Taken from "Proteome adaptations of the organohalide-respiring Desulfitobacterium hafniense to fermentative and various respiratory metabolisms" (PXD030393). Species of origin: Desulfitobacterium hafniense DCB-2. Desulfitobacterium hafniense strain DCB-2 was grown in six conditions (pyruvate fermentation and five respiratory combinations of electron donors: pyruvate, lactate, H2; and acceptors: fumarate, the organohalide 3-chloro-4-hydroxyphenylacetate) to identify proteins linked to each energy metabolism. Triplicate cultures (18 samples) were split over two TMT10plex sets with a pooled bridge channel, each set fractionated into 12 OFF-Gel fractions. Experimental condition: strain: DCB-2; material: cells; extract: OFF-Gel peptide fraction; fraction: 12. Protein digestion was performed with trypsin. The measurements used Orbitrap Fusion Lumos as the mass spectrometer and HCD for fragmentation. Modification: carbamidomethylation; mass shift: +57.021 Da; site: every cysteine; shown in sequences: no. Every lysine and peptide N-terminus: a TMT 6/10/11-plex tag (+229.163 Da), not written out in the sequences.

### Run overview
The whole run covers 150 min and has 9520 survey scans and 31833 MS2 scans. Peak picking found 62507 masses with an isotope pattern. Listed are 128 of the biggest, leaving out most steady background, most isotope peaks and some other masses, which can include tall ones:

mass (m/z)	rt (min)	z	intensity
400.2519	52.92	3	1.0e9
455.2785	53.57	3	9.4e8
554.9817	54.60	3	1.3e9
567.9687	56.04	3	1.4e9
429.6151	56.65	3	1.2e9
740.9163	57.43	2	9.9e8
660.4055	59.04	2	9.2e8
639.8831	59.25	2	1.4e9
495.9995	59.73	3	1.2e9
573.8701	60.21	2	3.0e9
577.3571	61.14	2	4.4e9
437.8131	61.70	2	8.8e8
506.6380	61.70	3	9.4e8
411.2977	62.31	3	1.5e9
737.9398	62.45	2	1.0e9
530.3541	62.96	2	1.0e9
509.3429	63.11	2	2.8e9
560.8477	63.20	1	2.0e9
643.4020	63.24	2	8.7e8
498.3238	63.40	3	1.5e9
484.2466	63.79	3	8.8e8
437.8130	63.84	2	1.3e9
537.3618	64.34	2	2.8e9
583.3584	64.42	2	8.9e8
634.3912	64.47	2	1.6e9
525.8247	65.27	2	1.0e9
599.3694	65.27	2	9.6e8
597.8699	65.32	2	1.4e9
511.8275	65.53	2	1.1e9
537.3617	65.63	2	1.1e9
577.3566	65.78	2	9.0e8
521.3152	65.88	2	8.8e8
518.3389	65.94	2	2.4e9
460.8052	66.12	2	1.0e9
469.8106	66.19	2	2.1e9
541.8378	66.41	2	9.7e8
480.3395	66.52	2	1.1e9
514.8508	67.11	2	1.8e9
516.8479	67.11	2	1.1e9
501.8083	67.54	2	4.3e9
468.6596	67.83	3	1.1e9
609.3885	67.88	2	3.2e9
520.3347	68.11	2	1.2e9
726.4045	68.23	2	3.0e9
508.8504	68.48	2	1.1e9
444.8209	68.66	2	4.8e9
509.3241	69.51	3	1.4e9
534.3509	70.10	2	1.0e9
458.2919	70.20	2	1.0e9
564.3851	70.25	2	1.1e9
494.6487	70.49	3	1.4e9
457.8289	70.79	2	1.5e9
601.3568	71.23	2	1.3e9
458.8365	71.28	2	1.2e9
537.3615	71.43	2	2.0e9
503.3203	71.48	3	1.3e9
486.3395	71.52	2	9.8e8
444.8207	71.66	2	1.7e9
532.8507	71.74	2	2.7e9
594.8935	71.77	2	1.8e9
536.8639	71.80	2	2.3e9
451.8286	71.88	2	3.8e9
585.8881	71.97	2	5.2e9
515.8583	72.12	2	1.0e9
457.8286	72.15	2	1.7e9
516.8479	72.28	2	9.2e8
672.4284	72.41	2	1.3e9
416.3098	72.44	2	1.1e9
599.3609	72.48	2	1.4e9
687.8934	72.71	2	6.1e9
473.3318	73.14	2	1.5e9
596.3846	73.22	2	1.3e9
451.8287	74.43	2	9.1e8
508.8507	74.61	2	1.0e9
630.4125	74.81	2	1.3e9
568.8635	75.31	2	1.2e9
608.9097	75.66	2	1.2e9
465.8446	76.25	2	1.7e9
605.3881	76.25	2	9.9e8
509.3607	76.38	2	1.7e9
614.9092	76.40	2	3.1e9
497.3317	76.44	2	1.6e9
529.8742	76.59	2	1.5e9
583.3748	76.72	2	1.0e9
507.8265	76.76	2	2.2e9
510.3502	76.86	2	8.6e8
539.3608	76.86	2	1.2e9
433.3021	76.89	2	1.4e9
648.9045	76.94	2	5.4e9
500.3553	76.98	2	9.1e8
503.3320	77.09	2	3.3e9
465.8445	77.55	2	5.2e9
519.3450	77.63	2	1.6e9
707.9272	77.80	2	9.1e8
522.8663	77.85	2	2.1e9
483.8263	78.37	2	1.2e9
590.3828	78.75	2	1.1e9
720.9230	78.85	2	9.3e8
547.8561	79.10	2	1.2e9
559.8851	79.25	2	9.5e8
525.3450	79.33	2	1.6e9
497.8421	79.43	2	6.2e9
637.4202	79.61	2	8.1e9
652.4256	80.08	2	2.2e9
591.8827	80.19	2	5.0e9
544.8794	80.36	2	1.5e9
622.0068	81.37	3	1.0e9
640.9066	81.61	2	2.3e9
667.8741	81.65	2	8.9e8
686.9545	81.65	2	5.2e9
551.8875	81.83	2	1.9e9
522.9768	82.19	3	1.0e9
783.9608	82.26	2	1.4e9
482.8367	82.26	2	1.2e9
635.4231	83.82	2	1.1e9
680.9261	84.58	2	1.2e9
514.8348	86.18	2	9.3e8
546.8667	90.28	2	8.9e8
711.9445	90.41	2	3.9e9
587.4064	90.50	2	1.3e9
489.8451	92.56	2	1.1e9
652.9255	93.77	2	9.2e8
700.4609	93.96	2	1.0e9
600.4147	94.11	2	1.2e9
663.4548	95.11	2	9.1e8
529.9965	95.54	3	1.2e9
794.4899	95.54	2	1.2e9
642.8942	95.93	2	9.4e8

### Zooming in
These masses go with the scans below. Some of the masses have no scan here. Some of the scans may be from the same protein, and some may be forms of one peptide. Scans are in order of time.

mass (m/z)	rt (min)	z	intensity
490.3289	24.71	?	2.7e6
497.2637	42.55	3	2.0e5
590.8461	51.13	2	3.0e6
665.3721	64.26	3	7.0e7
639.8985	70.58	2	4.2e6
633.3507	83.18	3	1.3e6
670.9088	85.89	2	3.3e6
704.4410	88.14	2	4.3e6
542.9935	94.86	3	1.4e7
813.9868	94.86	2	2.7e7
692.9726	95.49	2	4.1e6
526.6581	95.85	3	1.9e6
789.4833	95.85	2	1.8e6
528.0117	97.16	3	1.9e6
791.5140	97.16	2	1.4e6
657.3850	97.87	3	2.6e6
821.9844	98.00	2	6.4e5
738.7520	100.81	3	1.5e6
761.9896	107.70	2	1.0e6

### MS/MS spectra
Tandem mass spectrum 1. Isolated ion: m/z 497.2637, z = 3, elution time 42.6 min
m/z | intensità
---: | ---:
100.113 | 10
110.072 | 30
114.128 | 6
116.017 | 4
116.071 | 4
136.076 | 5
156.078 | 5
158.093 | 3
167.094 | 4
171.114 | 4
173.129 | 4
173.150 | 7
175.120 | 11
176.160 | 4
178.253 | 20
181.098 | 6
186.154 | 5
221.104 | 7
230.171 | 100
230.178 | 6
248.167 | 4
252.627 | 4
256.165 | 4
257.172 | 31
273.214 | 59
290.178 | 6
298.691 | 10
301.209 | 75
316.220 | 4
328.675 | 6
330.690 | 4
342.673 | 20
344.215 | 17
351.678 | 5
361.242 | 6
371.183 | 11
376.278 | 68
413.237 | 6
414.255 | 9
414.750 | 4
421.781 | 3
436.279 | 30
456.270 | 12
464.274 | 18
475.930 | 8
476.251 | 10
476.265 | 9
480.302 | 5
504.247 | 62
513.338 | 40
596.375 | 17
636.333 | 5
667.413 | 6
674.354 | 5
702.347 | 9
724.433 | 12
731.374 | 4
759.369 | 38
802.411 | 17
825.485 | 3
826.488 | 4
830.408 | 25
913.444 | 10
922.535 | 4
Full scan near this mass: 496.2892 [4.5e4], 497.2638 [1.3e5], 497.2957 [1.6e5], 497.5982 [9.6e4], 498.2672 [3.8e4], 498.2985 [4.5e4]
Best hit: NCPTGAM[Oxidation]HK
Assignment confidence: confident
Annotated peaks: 376.278 (y1); 513.338 (y2); 257.172 (y2^2); 330.690 (y3^2); 344.215 (b1); 504.247 (b2); 702.347 (b4); 759.369 (b5); 830.408 (b6); 596.375 (y3-CH4SO); 298.691 (y3-CH4SO^2); 667.413 (y4-CH4SO); 724.433 (y5-CH4SO); 825.485 (y6-CH4SO); 922.535 (y7-CH4SO); 913.444 (b7-CH4SO); 316.220 (a1); 476.251 (a2); 674.354 (a4); 731.374 (a5); 802.411 (a6); 475.930 (prec-CH4SO^3); 110.072 (Imm-H); 230.171 (tag ion); 476.265 (prec-CH4SO^3+i)

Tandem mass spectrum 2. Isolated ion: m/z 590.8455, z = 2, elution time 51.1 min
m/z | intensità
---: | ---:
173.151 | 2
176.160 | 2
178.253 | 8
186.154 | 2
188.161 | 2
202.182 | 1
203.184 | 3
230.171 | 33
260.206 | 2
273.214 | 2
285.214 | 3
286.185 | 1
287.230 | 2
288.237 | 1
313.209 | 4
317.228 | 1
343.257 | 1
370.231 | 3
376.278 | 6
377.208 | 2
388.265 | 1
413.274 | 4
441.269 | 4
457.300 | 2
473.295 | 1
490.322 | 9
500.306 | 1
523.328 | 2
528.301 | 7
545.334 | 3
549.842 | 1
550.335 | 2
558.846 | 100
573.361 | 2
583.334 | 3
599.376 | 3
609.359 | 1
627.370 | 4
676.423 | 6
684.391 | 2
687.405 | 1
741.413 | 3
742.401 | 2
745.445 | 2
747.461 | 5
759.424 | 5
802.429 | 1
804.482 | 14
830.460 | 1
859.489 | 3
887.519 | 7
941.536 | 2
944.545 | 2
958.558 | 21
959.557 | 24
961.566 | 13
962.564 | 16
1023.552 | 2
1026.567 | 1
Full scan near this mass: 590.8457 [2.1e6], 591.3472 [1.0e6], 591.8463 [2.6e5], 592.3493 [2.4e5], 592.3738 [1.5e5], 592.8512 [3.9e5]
Best hit: M[Oxidation]GASVNK
Assignment confidence: fairly confident
Annotated peaks: 376.278 (y1); 490.322 (y2); 676.423 (y4); 747.461 (y5); 804.482 (y6); 377.208 (b1); 473.295 (y2-NH3); 370.231 (b2-CH4SO); 441.269 (b3-CH4SO); 528.301 (b4-CH4SO); 627.370 (b5-CH4SO); 741.413 (b6-CH4SO); 558.846 (prec-CH4SO^2); 230.171 (tag ion)

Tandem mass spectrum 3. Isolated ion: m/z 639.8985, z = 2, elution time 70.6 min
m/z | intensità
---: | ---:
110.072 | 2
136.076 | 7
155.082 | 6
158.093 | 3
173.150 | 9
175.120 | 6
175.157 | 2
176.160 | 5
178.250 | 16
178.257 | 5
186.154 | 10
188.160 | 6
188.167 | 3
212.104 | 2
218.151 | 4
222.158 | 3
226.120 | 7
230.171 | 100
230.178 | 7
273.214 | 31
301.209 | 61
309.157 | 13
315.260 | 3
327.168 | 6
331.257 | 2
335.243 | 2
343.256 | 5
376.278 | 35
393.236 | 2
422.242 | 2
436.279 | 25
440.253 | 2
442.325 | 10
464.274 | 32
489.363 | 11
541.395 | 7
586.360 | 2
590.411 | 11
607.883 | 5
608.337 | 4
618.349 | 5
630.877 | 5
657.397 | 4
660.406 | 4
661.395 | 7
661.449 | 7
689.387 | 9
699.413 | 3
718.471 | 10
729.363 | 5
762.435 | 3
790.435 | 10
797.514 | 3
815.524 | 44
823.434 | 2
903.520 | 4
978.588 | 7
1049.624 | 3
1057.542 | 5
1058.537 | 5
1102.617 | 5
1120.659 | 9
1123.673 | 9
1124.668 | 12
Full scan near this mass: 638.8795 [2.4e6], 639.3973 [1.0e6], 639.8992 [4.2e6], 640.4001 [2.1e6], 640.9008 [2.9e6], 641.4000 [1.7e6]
Best hit: AYPGATIK
Assignment confidence: confident
Annotated peaks: 376.278 (y1); 489.363 (y2); 590.411 (y3); 661.449 (y4); 718.471 (y5); 815.524 (y6); 978.588 (y7); 301.209 (b1); 464.274 (b2); 618.349 (b4); 689.387 (b5); 790.435 (b6); 903.520 (b7); 797.514 (y6-H2O); 273.214 (a1); 436.279 (a2); 661.395 (a5); 762.435 (a6); 155.082 (internal PG); 226.120 (internal PGA); 327.168 (internal PGAT); 440.253 (internal PGATI); 136.076 (Imm-Y); 230.171 (tag ion)

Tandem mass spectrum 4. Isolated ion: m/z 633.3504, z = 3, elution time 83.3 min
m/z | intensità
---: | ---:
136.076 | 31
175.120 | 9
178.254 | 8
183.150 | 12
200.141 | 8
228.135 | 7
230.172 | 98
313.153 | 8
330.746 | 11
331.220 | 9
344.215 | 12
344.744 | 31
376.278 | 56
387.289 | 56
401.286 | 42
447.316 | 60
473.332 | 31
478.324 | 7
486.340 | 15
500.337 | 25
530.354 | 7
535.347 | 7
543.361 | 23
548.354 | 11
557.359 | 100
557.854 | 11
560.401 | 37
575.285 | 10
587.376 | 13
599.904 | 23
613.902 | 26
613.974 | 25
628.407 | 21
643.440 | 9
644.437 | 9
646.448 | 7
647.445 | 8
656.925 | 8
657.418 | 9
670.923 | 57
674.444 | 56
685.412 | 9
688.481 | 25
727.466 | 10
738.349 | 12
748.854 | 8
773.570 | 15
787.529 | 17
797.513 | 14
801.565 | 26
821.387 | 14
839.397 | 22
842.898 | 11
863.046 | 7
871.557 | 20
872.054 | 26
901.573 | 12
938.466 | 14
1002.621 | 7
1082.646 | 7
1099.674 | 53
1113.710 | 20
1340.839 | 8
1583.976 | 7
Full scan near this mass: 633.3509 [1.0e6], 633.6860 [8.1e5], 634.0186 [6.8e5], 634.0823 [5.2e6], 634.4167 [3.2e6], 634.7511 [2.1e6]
Best hit: QCGYTVYPINPK
Assignment confidence: confident
Annotated peaks: 376.278 (y1); 473.332 (y2); 587.376 (y3); 797.513 (y5); 575.285 (b3); 738.349 (b4); 839.397 (b5); 938.466 (b6); 821.387 (b5-H2O); 136.076 (Imm-Y); 230.172 (tag ion)

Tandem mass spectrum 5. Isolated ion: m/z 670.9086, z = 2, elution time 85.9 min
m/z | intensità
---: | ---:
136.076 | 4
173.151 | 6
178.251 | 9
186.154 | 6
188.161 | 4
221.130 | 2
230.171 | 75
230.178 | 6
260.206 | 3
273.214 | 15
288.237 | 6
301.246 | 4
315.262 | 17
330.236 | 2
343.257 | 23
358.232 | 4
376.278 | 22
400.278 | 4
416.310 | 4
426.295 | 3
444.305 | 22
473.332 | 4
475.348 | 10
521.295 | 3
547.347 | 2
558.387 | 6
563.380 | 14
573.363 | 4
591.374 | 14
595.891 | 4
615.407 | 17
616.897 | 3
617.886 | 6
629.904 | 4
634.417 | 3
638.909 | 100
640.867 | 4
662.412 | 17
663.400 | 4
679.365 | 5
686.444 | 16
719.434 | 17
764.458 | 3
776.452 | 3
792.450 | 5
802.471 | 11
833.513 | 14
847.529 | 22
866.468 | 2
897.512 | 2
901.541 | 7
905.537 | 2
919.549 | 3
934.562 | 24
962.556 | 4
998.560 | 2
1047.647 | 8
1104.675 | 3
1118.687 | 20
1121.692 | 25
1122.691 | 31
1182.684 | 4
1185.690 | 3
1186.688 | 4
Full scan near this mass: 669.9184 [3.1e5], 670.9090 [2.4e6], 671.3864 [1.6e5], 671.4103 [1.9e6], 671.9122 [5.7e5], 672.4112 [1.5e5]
Best hit: LTFAGM[Oxidation]VK
Assignment confidence: confident
Annotated peaks: 376.278 (y1); 475.348 (y2); 897.512 (y6); 998.560 (y7); 343.257 (b1); 444.305 (b2); 591.374 (b3); 662.412 (b4); 719.434 (b5); 866.468 (b6); 558.387 (y3-CH4SO); 615.407 (y4-CH4SO); 686.444 (y5-CH4SO); 833.513 (y6-CH4SO); 934.562 (y7-CH4SO); 426.295 (b2-H2O); 573.363 (b3-H2O); 802.471 (b6-CH4SO); 901.541 (b7-CH4SO); 315.262 (a1); 416.310 (a2); 563.380 (a3); 634.417 (a4); 638.909 (prec-CH4SO^2); 230.171 (tag ion)

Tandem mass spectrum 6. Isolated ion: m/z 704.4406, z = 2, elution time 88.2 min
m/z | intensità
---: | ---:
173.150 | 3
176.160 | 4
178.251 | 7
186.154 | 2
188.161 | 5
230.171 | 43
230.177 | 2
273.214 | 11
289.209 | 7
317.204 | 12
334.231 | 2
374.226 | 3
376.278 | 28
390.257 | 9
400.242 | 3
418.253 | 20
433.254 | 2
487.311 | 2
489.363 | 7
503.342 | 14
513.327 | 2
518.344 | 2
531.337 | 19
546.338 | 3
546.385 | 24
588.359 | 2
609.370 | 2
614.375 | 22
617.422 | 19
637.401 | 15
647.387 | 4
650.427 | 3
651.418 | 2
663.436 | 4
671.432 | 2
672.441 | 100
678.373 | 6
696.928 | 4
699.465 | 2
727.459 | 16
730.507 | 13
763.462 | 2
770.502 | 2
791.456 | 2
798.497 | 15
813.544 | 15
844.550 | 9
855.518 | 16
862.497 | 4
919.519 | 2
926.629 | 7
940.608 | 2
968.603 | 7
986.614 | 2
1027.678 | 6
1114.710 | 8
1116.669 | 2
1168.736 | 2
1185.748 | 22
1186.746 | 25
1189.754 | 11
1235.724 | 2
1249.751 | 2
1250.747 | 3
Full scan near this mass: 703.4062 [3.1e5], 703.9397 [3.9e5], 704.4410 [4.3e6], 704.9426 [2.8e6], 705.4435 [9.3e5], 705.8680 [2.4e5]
Best hit: STLM[Oxidation]LAGIK
Assignment confidence: confident
Annotated peaks: 376.278 (y1); 489.363 (y2); 546.385 (y3); 617.422 (y4); 730.507 (y5); 546.338 (y8^2); 317.204 (b1); 418.253 (b2); 531.337 (b3); 678.373 (b4); 791.456 (b5); 862.497 (b6); 919.519 (b7); 813.544 (y6-CH4SO); 926.629 (y7-CH4SO); 1027.678 (y8-CH4SO); 400.242 (b2-H2O); 513.327 (b3-H2O); 614.375 (b4-CH4SO); 727.459 (b5-CH4SO); 798.497 (b6-CH4SO); 855.518 (b7-CH4SO); 968.603 (b8-CH4SO); 289.209 (a1); 390.257 (a2); 503.342 (a3); 763.462 (a5); 672.441 (prec-CH4SO^2); 230.171 (tag ion)

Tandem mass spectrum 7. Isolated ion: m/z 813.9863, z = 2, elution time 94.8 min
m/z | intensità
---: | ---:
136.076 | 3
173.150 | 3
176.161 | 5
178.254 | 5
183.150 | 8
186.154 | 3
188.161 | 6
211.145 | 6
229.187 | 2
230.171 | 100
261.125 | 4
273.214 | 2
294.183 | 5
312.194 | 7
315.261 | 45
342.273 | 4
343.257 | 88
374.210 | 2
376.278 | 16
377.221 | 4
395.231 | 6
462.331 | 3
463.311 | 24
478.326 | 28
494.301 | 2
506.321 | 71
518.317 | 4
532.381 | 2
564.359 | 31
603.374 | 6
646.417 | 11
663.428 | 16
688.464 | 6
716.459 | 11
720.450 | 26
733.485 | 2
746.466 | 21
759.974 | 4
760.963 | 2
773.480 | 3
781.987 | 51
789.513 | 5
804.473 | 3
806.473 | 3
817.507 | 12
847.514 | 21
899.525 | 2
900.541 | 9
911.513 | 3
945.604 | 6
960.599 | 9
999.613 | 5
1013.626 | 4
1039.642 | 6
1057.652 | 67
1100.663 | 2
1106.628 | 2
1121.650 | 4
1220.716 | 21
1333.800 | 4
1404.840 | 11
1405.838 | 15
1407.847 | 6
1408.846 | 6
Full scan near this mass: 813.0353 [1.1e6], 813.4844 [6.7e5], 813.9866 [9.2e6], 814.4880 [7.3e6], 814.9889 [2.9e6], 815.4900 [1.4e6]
Best hit: LYPLTM[Oxidation]VTSK
Assignment confidence: confident
Annotated peaks: 376.278 (y1); 463.311 (y2); 564.359 (y3); 663.428 (y4); 911.513 (y6); 1121.650 (y8); 343.257 (b1); 506.321 (b2); 603.374 (b3); 716.459 (b4); 817.507 (b5); 746.466 (y5-CH4SO); 847.514 (y6-CH4SO); 960.599 (y7-CH4SO); 1057.652 (y8-CH4SO); 1220.716 (y9-CH4SO); 900.541 (b6-CH4SO); 999.613 (b7-CH4SO); 1100.663 (b8-CH4SO); 315.261 (a1); 478.326 (a2); 688.464 (a4); 789.513 (a5); 781.987 (prec-CH4SO^2); 183.150 (internal PL-CO); 211.145 (internal PL); 261.125 (internal YP); 294.183 (internal PLT-H2O); 312.194 (internal PLT); 374.210 (internal YPL); 136.076 (Imm-Y); 230.171 (tag ion)

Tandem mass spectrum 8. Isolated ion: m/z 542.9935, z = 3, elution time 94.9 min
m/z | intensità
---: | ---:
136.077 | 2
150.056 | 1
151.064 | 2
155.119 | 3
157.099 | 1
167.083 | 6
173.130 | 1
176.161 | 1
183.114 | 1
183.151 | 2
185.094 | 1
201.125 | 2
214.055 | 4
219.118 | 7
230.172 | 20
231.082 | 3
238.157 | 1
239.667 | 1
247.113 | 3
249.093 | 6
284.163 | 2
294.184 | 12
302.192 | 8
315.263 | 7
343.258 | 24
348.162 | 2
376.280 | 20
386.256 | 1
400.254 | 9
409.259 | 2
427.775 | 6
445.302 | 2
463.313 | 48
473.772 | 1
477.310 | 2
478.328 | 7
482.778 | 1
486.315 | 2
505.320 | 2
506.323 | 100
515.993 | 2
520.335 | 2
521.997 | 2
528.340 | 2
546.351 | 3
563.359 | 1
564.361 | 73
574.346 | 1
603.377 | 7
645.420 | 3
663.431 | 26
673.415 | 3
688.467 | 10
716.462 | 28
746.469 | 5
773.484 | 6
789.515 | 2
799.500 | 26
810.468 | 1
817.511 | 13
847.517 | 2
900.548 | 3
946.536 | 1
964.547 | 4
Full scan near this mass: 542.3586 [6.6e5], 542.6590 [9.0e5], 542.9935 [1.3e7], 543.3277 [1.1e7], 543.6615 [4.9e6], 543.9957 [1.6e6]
Same neutral mass as scan 7, in a different charge state and at about the same time. Recurring here: scan 7's b2, b3, b4, b5, y1, y2, y3 and y4.
Best hit: LYPLTM[Oxidation]VTSK
Assignment confidence: confident
Annotated peaks: 376.280 (y1); 463.313 (y2); 564.361 (y3); 663.431 (y4); 810.468 (y5); 343.258 (b1); 506.323 (b2); 603.377 (b3); 716.462 (b4); 817.511 (b5); 964.547 (b6); 445.302 (y2-H2O); 546.351 (y3-H2O); 645.420 (y4-H2O); 746.469 (y5-CH4SO); 847.517 (y6-CH4SO); 799.500 (b5-H2O); 900.548 (b6-CH4SO); 946.536 (b6-H2O); 315.263 (a1); 478.328 (a2); 688.467 (a4); 789.515 (a5); 173.130 (internal VT-CO); 183.114 (internal VT-H2O); 201.125 (internal VT); 219.118 (internal M[Oxidation]V-CO); 231.082 (internal TM[Oxidation]-H2O); 247.113 (internal M[Oxidation]V); 249.093 (internal TM[Oxidation]); 348.162 (internal TM[Oxidation]V); 136.077 (Imm-Y); 230.172 (tag ion)

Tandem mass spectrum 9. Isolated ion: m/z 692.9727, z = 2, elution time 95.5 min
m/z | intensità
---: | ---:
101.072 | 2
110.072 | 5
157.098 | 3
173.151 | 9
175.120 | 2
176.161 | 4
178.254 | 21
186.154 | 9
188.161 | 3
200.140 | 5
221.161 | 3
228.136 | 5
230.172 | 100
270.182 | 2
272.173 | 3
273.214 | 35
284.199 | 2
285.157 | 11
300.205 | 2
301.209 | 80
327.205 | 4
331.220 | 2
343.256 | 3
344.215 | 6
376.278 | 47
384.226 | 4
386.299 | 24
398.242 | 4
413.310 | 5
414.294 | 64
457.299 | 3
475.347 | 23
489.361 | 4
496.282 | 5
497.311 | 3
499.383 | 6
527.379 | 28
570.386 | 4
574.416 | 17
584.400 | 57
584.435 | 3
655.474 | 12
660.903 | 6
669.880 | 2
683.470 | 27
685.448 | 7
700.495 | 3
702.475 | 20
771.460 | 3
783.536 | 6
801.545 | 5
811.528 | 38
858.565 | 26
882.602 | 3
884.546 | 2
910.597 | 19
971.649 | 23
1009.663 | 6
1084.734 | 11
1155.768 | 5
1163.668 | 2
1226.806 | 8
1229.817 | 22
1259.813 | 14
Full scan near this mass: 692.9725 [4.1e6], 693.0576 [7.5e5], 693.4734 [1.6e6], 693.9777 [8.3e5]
Best hit: AILGVQVVK
Assignment confidence: confident
Annotated peaks: 376.278 (y1); 475.347 (y2); 574.416 (y3); 702.475 (y4); 801.545 (y5); 858.565 (y6); 971.649 (y7); 1084.734 (y8); 301.209 (b1); 414.294 (b2); 527.379 (b3); 584.400 (b4); 683.470 (b5); 811.528 (b6); 910.597 (b7); 1009.663 (b8); 685.448 (y4-NH3); 273.214 (a1); 386.299 (a2); 499.383 (a3); 655.474 (a5); 783.536 (a6); 882.602 (a7); 157.098 (internal GV); 200.140 (internal VQ-CO); 228.136 (internal VQ); 270.182 (internal LGV); 284.199 (internal ILG); 285.157 (internal GVQ); 327.205 (internal VQV); 384.226 (internal GVQV); 398.242 (internal LGVQ); 101.072 (Imm-Q); 230.172 (tag ion)

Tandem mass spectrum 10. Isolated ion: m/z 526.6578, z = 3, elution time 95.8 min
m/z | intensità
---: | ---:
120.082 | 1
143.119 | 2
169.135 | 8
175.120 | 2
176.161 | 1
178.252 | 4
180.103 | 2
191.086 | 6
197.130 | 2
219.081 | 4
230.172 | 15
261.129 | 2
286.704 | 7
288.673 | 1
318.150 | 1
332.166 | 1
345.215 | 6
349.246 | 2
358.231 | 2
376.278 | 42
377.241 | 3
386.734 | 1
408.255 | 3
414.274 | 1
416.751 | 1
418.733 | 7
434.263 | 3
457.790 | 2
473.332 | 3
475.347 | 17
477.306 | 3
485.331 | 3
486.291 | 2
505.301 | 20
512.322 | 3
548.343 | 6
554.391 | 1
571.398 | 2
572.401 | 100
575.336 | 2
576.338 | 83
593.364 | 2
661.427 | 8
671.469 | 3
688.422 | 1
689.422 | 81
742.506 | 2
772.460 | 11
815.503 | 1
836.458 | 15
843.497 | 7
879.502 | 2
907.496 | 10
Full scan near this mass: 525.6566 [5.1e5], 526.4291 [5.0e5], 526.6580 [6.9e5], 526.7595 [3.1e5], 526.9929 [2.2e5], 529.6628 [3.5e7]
Best hit: FGAAIM[Oxidation]AVPVK
Assignment confidence: confident
Annotated peaks: 376.278 (y1); 475.347 (y2); 572.401 (y3); 286.704 (y3^2); 671.469 (y4); 742.506 (y5); 377.241 (b1); 434.263 (b2); 505.301 (b3); 576.338 (b4); 689.422 (b5); 836.458 (b6); 907.496 (b7); 554.391 (y3-H2O); 772.460 (b6-CH4SO); 843.497 (b7-CH4SO); 349.246 (a1); 477.306 (a3); 548.343 (a4); 661.427 (a5); 879.502 (a7); 169.135 (internal VP-CO); 191.086 (internal M[Oxidation]A-CO); 197.130 (internal VP); 219.081 (internal M[Oxidation]A); 261.129 (internal IM[Oxidation]); 318.150 (internal M[Oxidation]AV); 332.166 (internal AIM[Oxidation]); 120.082 (Imm-F); 230.172 (tag ion)

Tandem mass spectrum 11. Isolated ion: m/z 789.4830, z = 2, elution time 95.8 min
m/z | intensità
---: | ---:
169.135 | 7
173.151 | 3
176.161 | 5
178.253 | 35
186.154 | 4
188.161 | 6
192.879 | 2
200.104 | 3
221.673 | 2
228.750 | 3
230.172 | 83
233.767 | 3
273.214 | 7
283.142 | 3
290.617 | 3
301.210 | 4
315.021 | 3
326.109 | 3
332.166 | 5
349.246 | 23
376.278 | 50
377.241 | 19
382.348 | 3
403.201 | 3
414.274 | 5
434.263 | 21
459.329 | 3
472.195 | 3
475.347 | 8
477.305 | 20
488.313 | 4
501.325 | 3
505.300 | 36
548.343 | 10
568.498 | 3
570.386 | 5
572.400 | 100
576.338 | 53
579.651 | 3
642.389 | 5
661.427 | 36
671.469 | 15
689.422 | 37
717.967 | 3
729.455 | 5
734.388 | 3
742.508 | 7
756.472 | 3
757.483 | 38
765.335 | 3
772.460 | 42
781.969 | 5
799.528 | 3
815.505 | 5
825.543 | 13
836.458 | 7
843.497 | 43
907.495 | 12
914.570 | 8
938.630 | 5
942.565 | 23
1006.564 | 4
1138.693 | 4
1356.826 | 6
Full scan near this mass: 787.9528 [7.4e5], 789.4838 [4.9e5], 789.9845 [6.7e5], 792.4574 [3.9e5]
The same neutral mass as scan 10, at another charge and at about the same time. The peaks in common include scan 10's b5, b6, b7, y1, y2, y3, y4 and y5.
Best hit: FGAAIM[Oxidation]AVPVK
Assignment confidence: confident
Annotated peaks: 376.278 (y1); 475.347 (y2); 572.400 (y3); 671.469 (y4); 742.508 (y5); 377.241 (b1); 434.263 (b2); 505.300 (b3); 576.338 (b4); 689.422 (b5); 836.458 (b6); 907.495 (b7); 1006.564 (b8); 825.543 (y6-CH4SO); 938.630 (y7-CH4SO); 772.460 (b6-CH4SO); 843.497 (b7-CH4SO); 942.565 (b8-CH4SO); 1138.693 (b10-CH4SO); 349.246 (a1); 477.305 (a3); 548.343 (a4); 661.427 (a5); 757.483 (prec-CH4SO^2); 200.104 (internal GAA); 332.166 (internal AIM[Oxidation]); 403.201 (internal AAIM[Oxidation]); 230.172 (tag ion)

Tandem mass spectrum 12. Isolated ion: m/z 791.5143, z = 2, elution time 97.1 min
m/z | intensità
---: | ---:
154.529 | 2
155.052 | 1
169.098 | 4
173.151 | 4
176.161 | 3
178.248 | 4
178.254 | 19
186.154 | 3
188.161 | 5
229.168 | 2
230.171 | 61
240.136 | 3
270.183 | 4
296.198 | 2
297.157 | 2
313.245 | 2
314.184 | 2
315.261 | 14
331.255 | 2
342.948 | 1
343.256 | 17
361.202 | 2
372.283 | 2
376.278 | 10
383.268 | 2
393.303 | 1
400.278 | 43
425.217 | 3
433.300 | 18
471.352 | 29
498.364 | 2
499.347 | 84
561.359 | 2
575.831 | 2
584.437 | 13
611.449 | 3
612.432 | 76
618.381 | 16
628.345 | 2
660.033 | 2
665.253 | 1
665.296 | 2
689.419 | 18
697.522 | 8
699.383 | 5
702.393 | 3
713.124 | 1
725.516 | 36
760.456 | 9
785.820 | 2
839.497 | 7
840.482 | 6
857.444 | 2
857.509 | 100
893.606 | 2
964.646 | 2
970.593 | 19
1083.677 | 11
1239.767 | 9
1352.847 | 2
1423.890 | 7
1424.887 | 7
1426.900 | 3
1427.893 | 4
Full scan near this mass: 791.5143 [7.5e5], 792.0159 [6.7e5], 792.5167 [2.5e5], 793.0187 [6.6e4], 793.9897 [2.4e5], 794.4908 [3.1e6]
Best hit: LGVIIPAAGQGK
Assignment confidence: confident
Annotated peaks: 376.278 (y1); 433.300 (y2); 561.359 (y3); 618.381 (y4); 689.419 (y5); 760.456 (y6); 857.509 (y7); 970.593 (y8); 1083.677 (y9); 1239.767 (y11); 343.256 (b1); 400.278 (b2); 499.347 (b3); 612.432 (b4); 725.516 (b5); 893.606 (b7); 964.646 (b8); 840.482 (y7-NH3); 315.261 (a1); 372.283 (a2); 471.352 (a3); 584.437 (a4); 697.522 (a5); 169.098 (internal PA); 240.136 (internal PAA); 270.183 (internal GVI); 297.157 (internal PAAG); 383.268 (internal GVII); 425.217 (internal PAAGQ); 230.171 (tag ion)

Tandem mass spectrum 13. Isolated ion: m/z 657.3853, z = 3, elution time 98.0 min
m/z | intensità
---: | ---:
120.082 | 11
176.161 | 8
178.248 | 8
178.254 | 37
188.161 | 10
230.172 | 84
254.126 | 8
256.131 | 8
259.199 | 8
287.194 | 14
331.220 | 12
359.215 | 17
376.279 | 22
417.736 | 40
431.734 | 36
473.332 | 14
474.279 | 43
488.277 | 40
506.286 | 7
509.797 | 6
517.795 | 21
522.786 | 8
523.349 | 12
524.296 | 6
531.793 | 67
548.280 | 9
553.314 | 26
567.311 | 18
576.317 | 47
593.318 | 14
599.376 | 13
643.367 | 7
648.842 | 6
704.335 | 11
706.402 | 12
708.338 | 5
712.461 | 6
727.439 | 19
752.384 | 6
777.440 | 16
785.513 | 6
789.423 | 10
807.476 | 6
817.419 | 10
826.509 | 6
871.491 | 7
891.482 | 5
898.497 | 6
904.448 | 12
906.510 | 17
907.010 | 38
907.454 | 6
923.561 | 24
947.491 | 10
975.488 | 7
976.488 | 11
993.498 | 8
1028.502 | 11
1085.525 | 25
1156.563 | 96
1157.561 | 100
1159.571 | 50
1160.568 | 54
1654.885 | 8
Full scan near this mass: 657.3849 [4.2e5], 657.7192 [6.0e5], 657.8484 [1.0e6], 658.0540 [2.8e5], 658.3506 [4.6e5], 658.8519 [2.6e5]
Best hit: EFSLANRPVGFFK
Assignment confidence: confident
Annotated peaks: 376.279 (y1); 523.349 (y2); 727.439 (y4); 826.509 (y5); 923.561 (y6); 359.215 (b1); 506.286 (b2); 593.318 (b3); 706.402 (b4); 777.440 (b5); 891.482 (b6); 524.296 (b7^2); 488.277 (b2-H2O); 789.423 (b12-NH3^2); 331.220 (a1); 120.082 (Imm-F); 230.172 (tag ion)

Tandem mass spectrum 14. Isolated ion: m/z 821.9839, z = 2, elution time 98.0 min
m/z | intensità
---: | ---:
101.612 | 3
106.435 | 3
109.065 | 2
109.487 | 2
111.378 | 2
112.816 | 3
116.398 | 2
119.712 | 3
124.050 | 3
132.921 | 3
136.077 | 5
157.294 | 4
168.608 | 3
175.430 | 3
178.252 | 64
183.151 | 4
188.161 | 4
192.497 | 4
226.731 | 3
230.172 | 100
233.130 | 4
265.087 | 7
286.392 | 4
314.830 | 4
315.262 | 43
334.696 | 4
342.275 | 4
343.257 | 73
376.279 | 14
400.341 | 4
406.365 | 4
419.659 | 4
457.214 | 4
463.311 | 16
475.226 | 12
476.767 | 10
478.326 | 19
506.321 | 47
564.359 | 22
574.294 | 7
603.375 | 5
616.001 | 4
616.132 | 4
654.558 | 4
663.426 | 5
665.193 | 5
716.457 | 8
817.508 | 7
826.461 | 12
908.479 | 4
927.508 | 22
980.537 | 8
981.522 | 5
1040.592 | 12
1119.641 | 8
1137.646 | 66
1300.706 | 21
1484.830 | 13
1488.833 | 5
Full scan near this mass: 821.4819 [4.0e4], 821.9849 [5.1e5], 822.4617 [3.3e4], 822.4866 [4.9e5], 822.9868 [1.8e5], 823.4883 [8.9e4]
Compared with scan 8, this peptide measures about 15.99 Da heavier. Shared peaks include scan 8's b2, b3, b4, b5, y1, y2, y3 and y4. Moved by the same mass: scan 8's b6 to 980.537, y5 to 826.461.
Best hit: LYPLTM[Dioxidation]VTSK
Assignment confidence: fairly confident
Annotated peaks: 376.279 (y1); 463.311 (y2); 564.359 (y3); 663.426 (y4); 826.461 (y5); 927.508 (y6); 1040.592 (y7); 1137.646 (y8); 1300.706 (y9); 343.257 (b1); 506.321 (b2); 603.375 (b3); 716.457 (b4); 817.508 (b5); 980.537 (b6); 1119.641 (y8-H2O); 315.262 (a1); 478.326 (a2); 265.087 (internal TM[Dioxidation]); 475.226 (internal PLTM[Dioxidation]); 574.294 (internal PLTM[Dioxidation]V); 136.077 (Imm-Y); 230.172 (tag ion)

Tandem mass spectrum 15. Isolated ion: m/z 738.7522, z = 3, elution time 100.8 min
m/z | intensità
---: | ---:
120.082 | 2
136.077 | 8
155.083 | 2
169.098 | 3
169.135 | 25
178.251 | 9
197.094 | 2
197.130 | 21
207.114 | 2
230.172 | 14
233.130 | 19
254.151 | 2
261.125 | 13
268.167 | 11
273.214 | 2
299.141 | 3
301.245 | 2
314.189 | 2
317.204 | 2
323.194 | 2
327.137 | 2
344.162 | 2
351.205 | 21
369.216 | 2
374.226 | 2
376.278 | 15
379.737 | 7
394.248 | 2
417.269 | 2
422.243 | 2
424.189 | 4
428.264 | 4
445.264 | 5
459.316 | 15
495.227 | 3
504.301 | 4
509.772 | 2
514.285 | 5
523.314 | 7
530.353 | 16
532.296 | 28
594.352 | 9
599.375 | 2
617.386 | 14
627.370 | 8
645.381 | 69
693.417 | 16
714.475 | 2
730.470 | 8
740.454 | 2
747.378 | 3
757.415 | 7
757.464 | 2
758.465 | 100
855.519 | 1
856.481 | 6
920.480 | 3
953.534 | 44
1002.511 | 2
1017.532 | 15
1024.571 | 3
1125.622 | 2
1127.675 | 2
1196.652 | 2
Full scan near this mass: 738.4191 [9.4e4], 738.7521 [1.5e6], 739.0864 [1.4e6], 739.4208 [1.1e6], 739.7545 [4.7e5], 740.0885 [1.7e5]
Best hit: SGASLLPVATAPYYAM[Oxidation]K
Assignment confidence: confident
Annotated peaks: 376.278 (y1); 523.314 (y2); 594.352 (y3); 757.415 (y4); 920.480 (y5); 1017.532 (y6); 317.204 (b1); 374.226 (b2); 445.264 (b3); 532.296 (b4); 645.381 (b5); 758.465 (b6); 855.519 (b7); 459.316 (y2-CH4SO); 530.353 (y3-CH4SO); 693.417 (y4-CH4SO); 856.481 (y5-CH4SO); 953.534 (y6-CH4SO); 1024.571 (y7-CH4SO); 1125.622 (y8-CH4SO); 1196.652 (y9-CH4SO); 514.285 (b4-H2O); 627.370 (b5-H2O); 740.454 (b6-H2O); 417.269 (a3); 504.301 (a4); 617.386 (a5); 730.470 (a6); 169.098 (internal AP); 169.135 (internal PV-CO); 197.130 (internal PV); 233.130 (internal PY-CO); 261.125 (internal PY); 268.167 (internal PVA); 299.141 (internal YY-CO); 327.137 (internal YY); 369.216 (internal PVAT); 424.189 (internal PYY); 495.227 (internal APYY); 136.077 (Imm-Y); 230.172 (tag ion)

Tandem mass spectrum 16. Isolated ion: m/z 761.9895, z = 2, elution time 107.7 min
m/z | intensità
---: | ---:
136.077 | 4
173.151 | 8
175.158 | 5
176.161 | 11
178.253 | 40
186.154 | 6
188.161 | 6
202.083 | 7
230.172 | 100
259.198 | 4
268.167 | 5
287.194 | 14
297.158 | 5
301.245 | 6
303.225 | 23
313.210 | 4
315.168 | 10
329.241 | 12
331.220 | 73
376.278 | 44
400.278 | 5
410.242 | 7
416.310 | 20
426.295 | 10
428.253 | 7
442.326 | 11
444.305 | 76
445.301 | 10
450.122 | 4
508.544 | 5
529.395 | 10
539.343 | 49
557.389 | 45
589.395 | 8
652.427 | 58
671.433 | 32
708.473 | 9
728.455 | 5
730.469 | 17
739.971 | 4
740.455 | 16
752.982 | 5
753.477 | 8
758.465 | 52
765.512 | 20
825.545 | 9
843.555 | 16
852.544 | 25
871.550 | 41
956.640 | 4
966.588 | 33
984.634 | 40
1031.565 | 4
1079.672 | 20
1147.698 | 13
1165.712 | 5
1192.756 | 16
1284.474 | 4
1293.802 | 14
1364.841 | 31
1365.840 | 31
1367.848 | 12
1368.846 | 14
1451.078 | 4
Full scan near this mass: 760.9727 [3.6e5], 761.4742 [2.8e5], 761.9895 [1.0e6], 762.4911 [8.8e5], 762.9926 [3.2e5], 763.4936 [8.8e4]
Best hit: TLINSILYK
Assignment confidence: confident
Annotated peaks: 376.278 (y1); 539.343 (y2); 652.427 (y3); 765.512 (y4); 852.544 (y5); 966.588 (y6); 1079.672 (y7); 1192.756 (y8); 331.220 (b1); 444.305 (b2); 557.389 (b3); 671.433 (b4); 758.465 (b5); 871.550 (b6); 984.634 (b7); 1147.698 (b8); 426.295 (b2-H2O); 740.455 (b5-H2O); 303.225 (a1); 416.310 (a2); 529.395 (a3); 730.469 (a5); 843.555 (a6); 956.640 (a7); 752.982 (prec-H2O^2); 753.477 (prec-NH3^2); 202.083 (internal NS); 297.158 (internal INS-H2O); 315.168 (internal INS); 428.253 (internal LINS); 136.077 (Imm-Y); 230.172 (tag ion)

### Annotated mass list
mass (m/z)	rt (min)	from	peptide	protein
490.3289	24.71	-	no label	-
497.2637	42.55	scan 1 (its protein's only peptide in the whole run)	NCPTGAM[Oxidation]HK	4Fe-4S ferredoxin iron-sulfur binding domain protein (B8FPC2) (rests on one peptide)
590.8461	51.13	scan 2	M[Oxidation]GASVNK	ispD
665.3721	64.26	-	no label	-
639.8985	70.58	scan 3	AYPGATIK	NADH:flavin oxidoreductase/NADH oxidase (B8FPP1)
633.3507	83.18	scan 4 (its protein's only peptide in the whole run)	QCGYTVYPINPK	CoA-binding domain protein (B8FVB8) (rests on one peptide)
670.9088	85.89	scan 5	LTFAGM[Oxidation]VK	NADH:flavin oxidoreductase/NADH oxidase (B8FPP1)
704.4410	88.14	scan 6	STLM[Oxidation]LAGIK	Glucose-1-phosphate thymidylyltransferase (B8FWH6)
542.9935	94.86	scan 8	LYPLTM[Oxidation]VTSK	Glucose-1-phosphate thymidylyltransferase (B8FWH6)
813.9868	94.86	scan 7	LYPLTM[Oxidation]VTSK	Glucose-1-phosphate thymidylyltransferase (B8FWH6)
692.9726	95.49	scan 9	AILGVQVVK	Fumarate reductase/succinate dehydrogenase flavoprotein domain protein (B8FPE6)
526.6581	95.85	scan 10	FGAAIM[Oxidation]AVPVK	ispD
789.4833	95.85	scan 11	FGAAIM[Oxidation]AVPVK	ispD
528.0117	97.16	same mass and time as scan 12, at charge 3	LGVIIPAAGQGK	ispD
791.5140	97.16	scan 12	LGVIIPAAGQGK	ispD
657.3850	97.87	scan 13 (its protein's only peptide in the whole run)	EFSLANRPVGFFK	Uncharacterized protein (B8FXR1) (rests on one peptide)
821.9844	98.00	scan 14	LYPLTM[Dioxidation]VTSK	Glucose-1-phosphate thymidylyltransferase (B8FWH6)
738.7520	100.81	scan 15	SGASLLPVATAPYYAM[Oxidation]K	Fumarate reductase/succinate dehydrogenase flavoprotein domain protein (B8FPE6)
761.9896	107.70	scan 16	TLINSILYK	Cell divisionFtsK/SpoIIIE (B8G093)

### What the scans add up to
- Scans 2, 10, 11 and 12: 3 peptides of 2-C-methyl-D-erythritol 4-phosphate cytidylyltransferase (ispD, B8G1T8). These scans cover residues 4-15, 17-23 and 127-137 of its 242 residues.
- Scans 3 and 5: 2 peptides of NADH:flavin oxidoreductase/NADH oxidase (Dhaf_1659, B8FPP1). These scans cover residues 528-535 and 670-677 of its 748 residues.
- Scans 6, 7, 8 and 14: 2 peptides of Glucose-1-phosphate thymidylyltransferase (Dhaf_4472, B8FWH6). These scans cover residues 14-23 and 39-47 of its 292 residues.
- Scans 9 and 15: 2 peptides of Fumarate reductase/succinate dehydrogenase flavoprotein domain protein (Dhaf_1624, B8FPE6). These scans cover residues 233-241 and 439-455 of its 524 residues.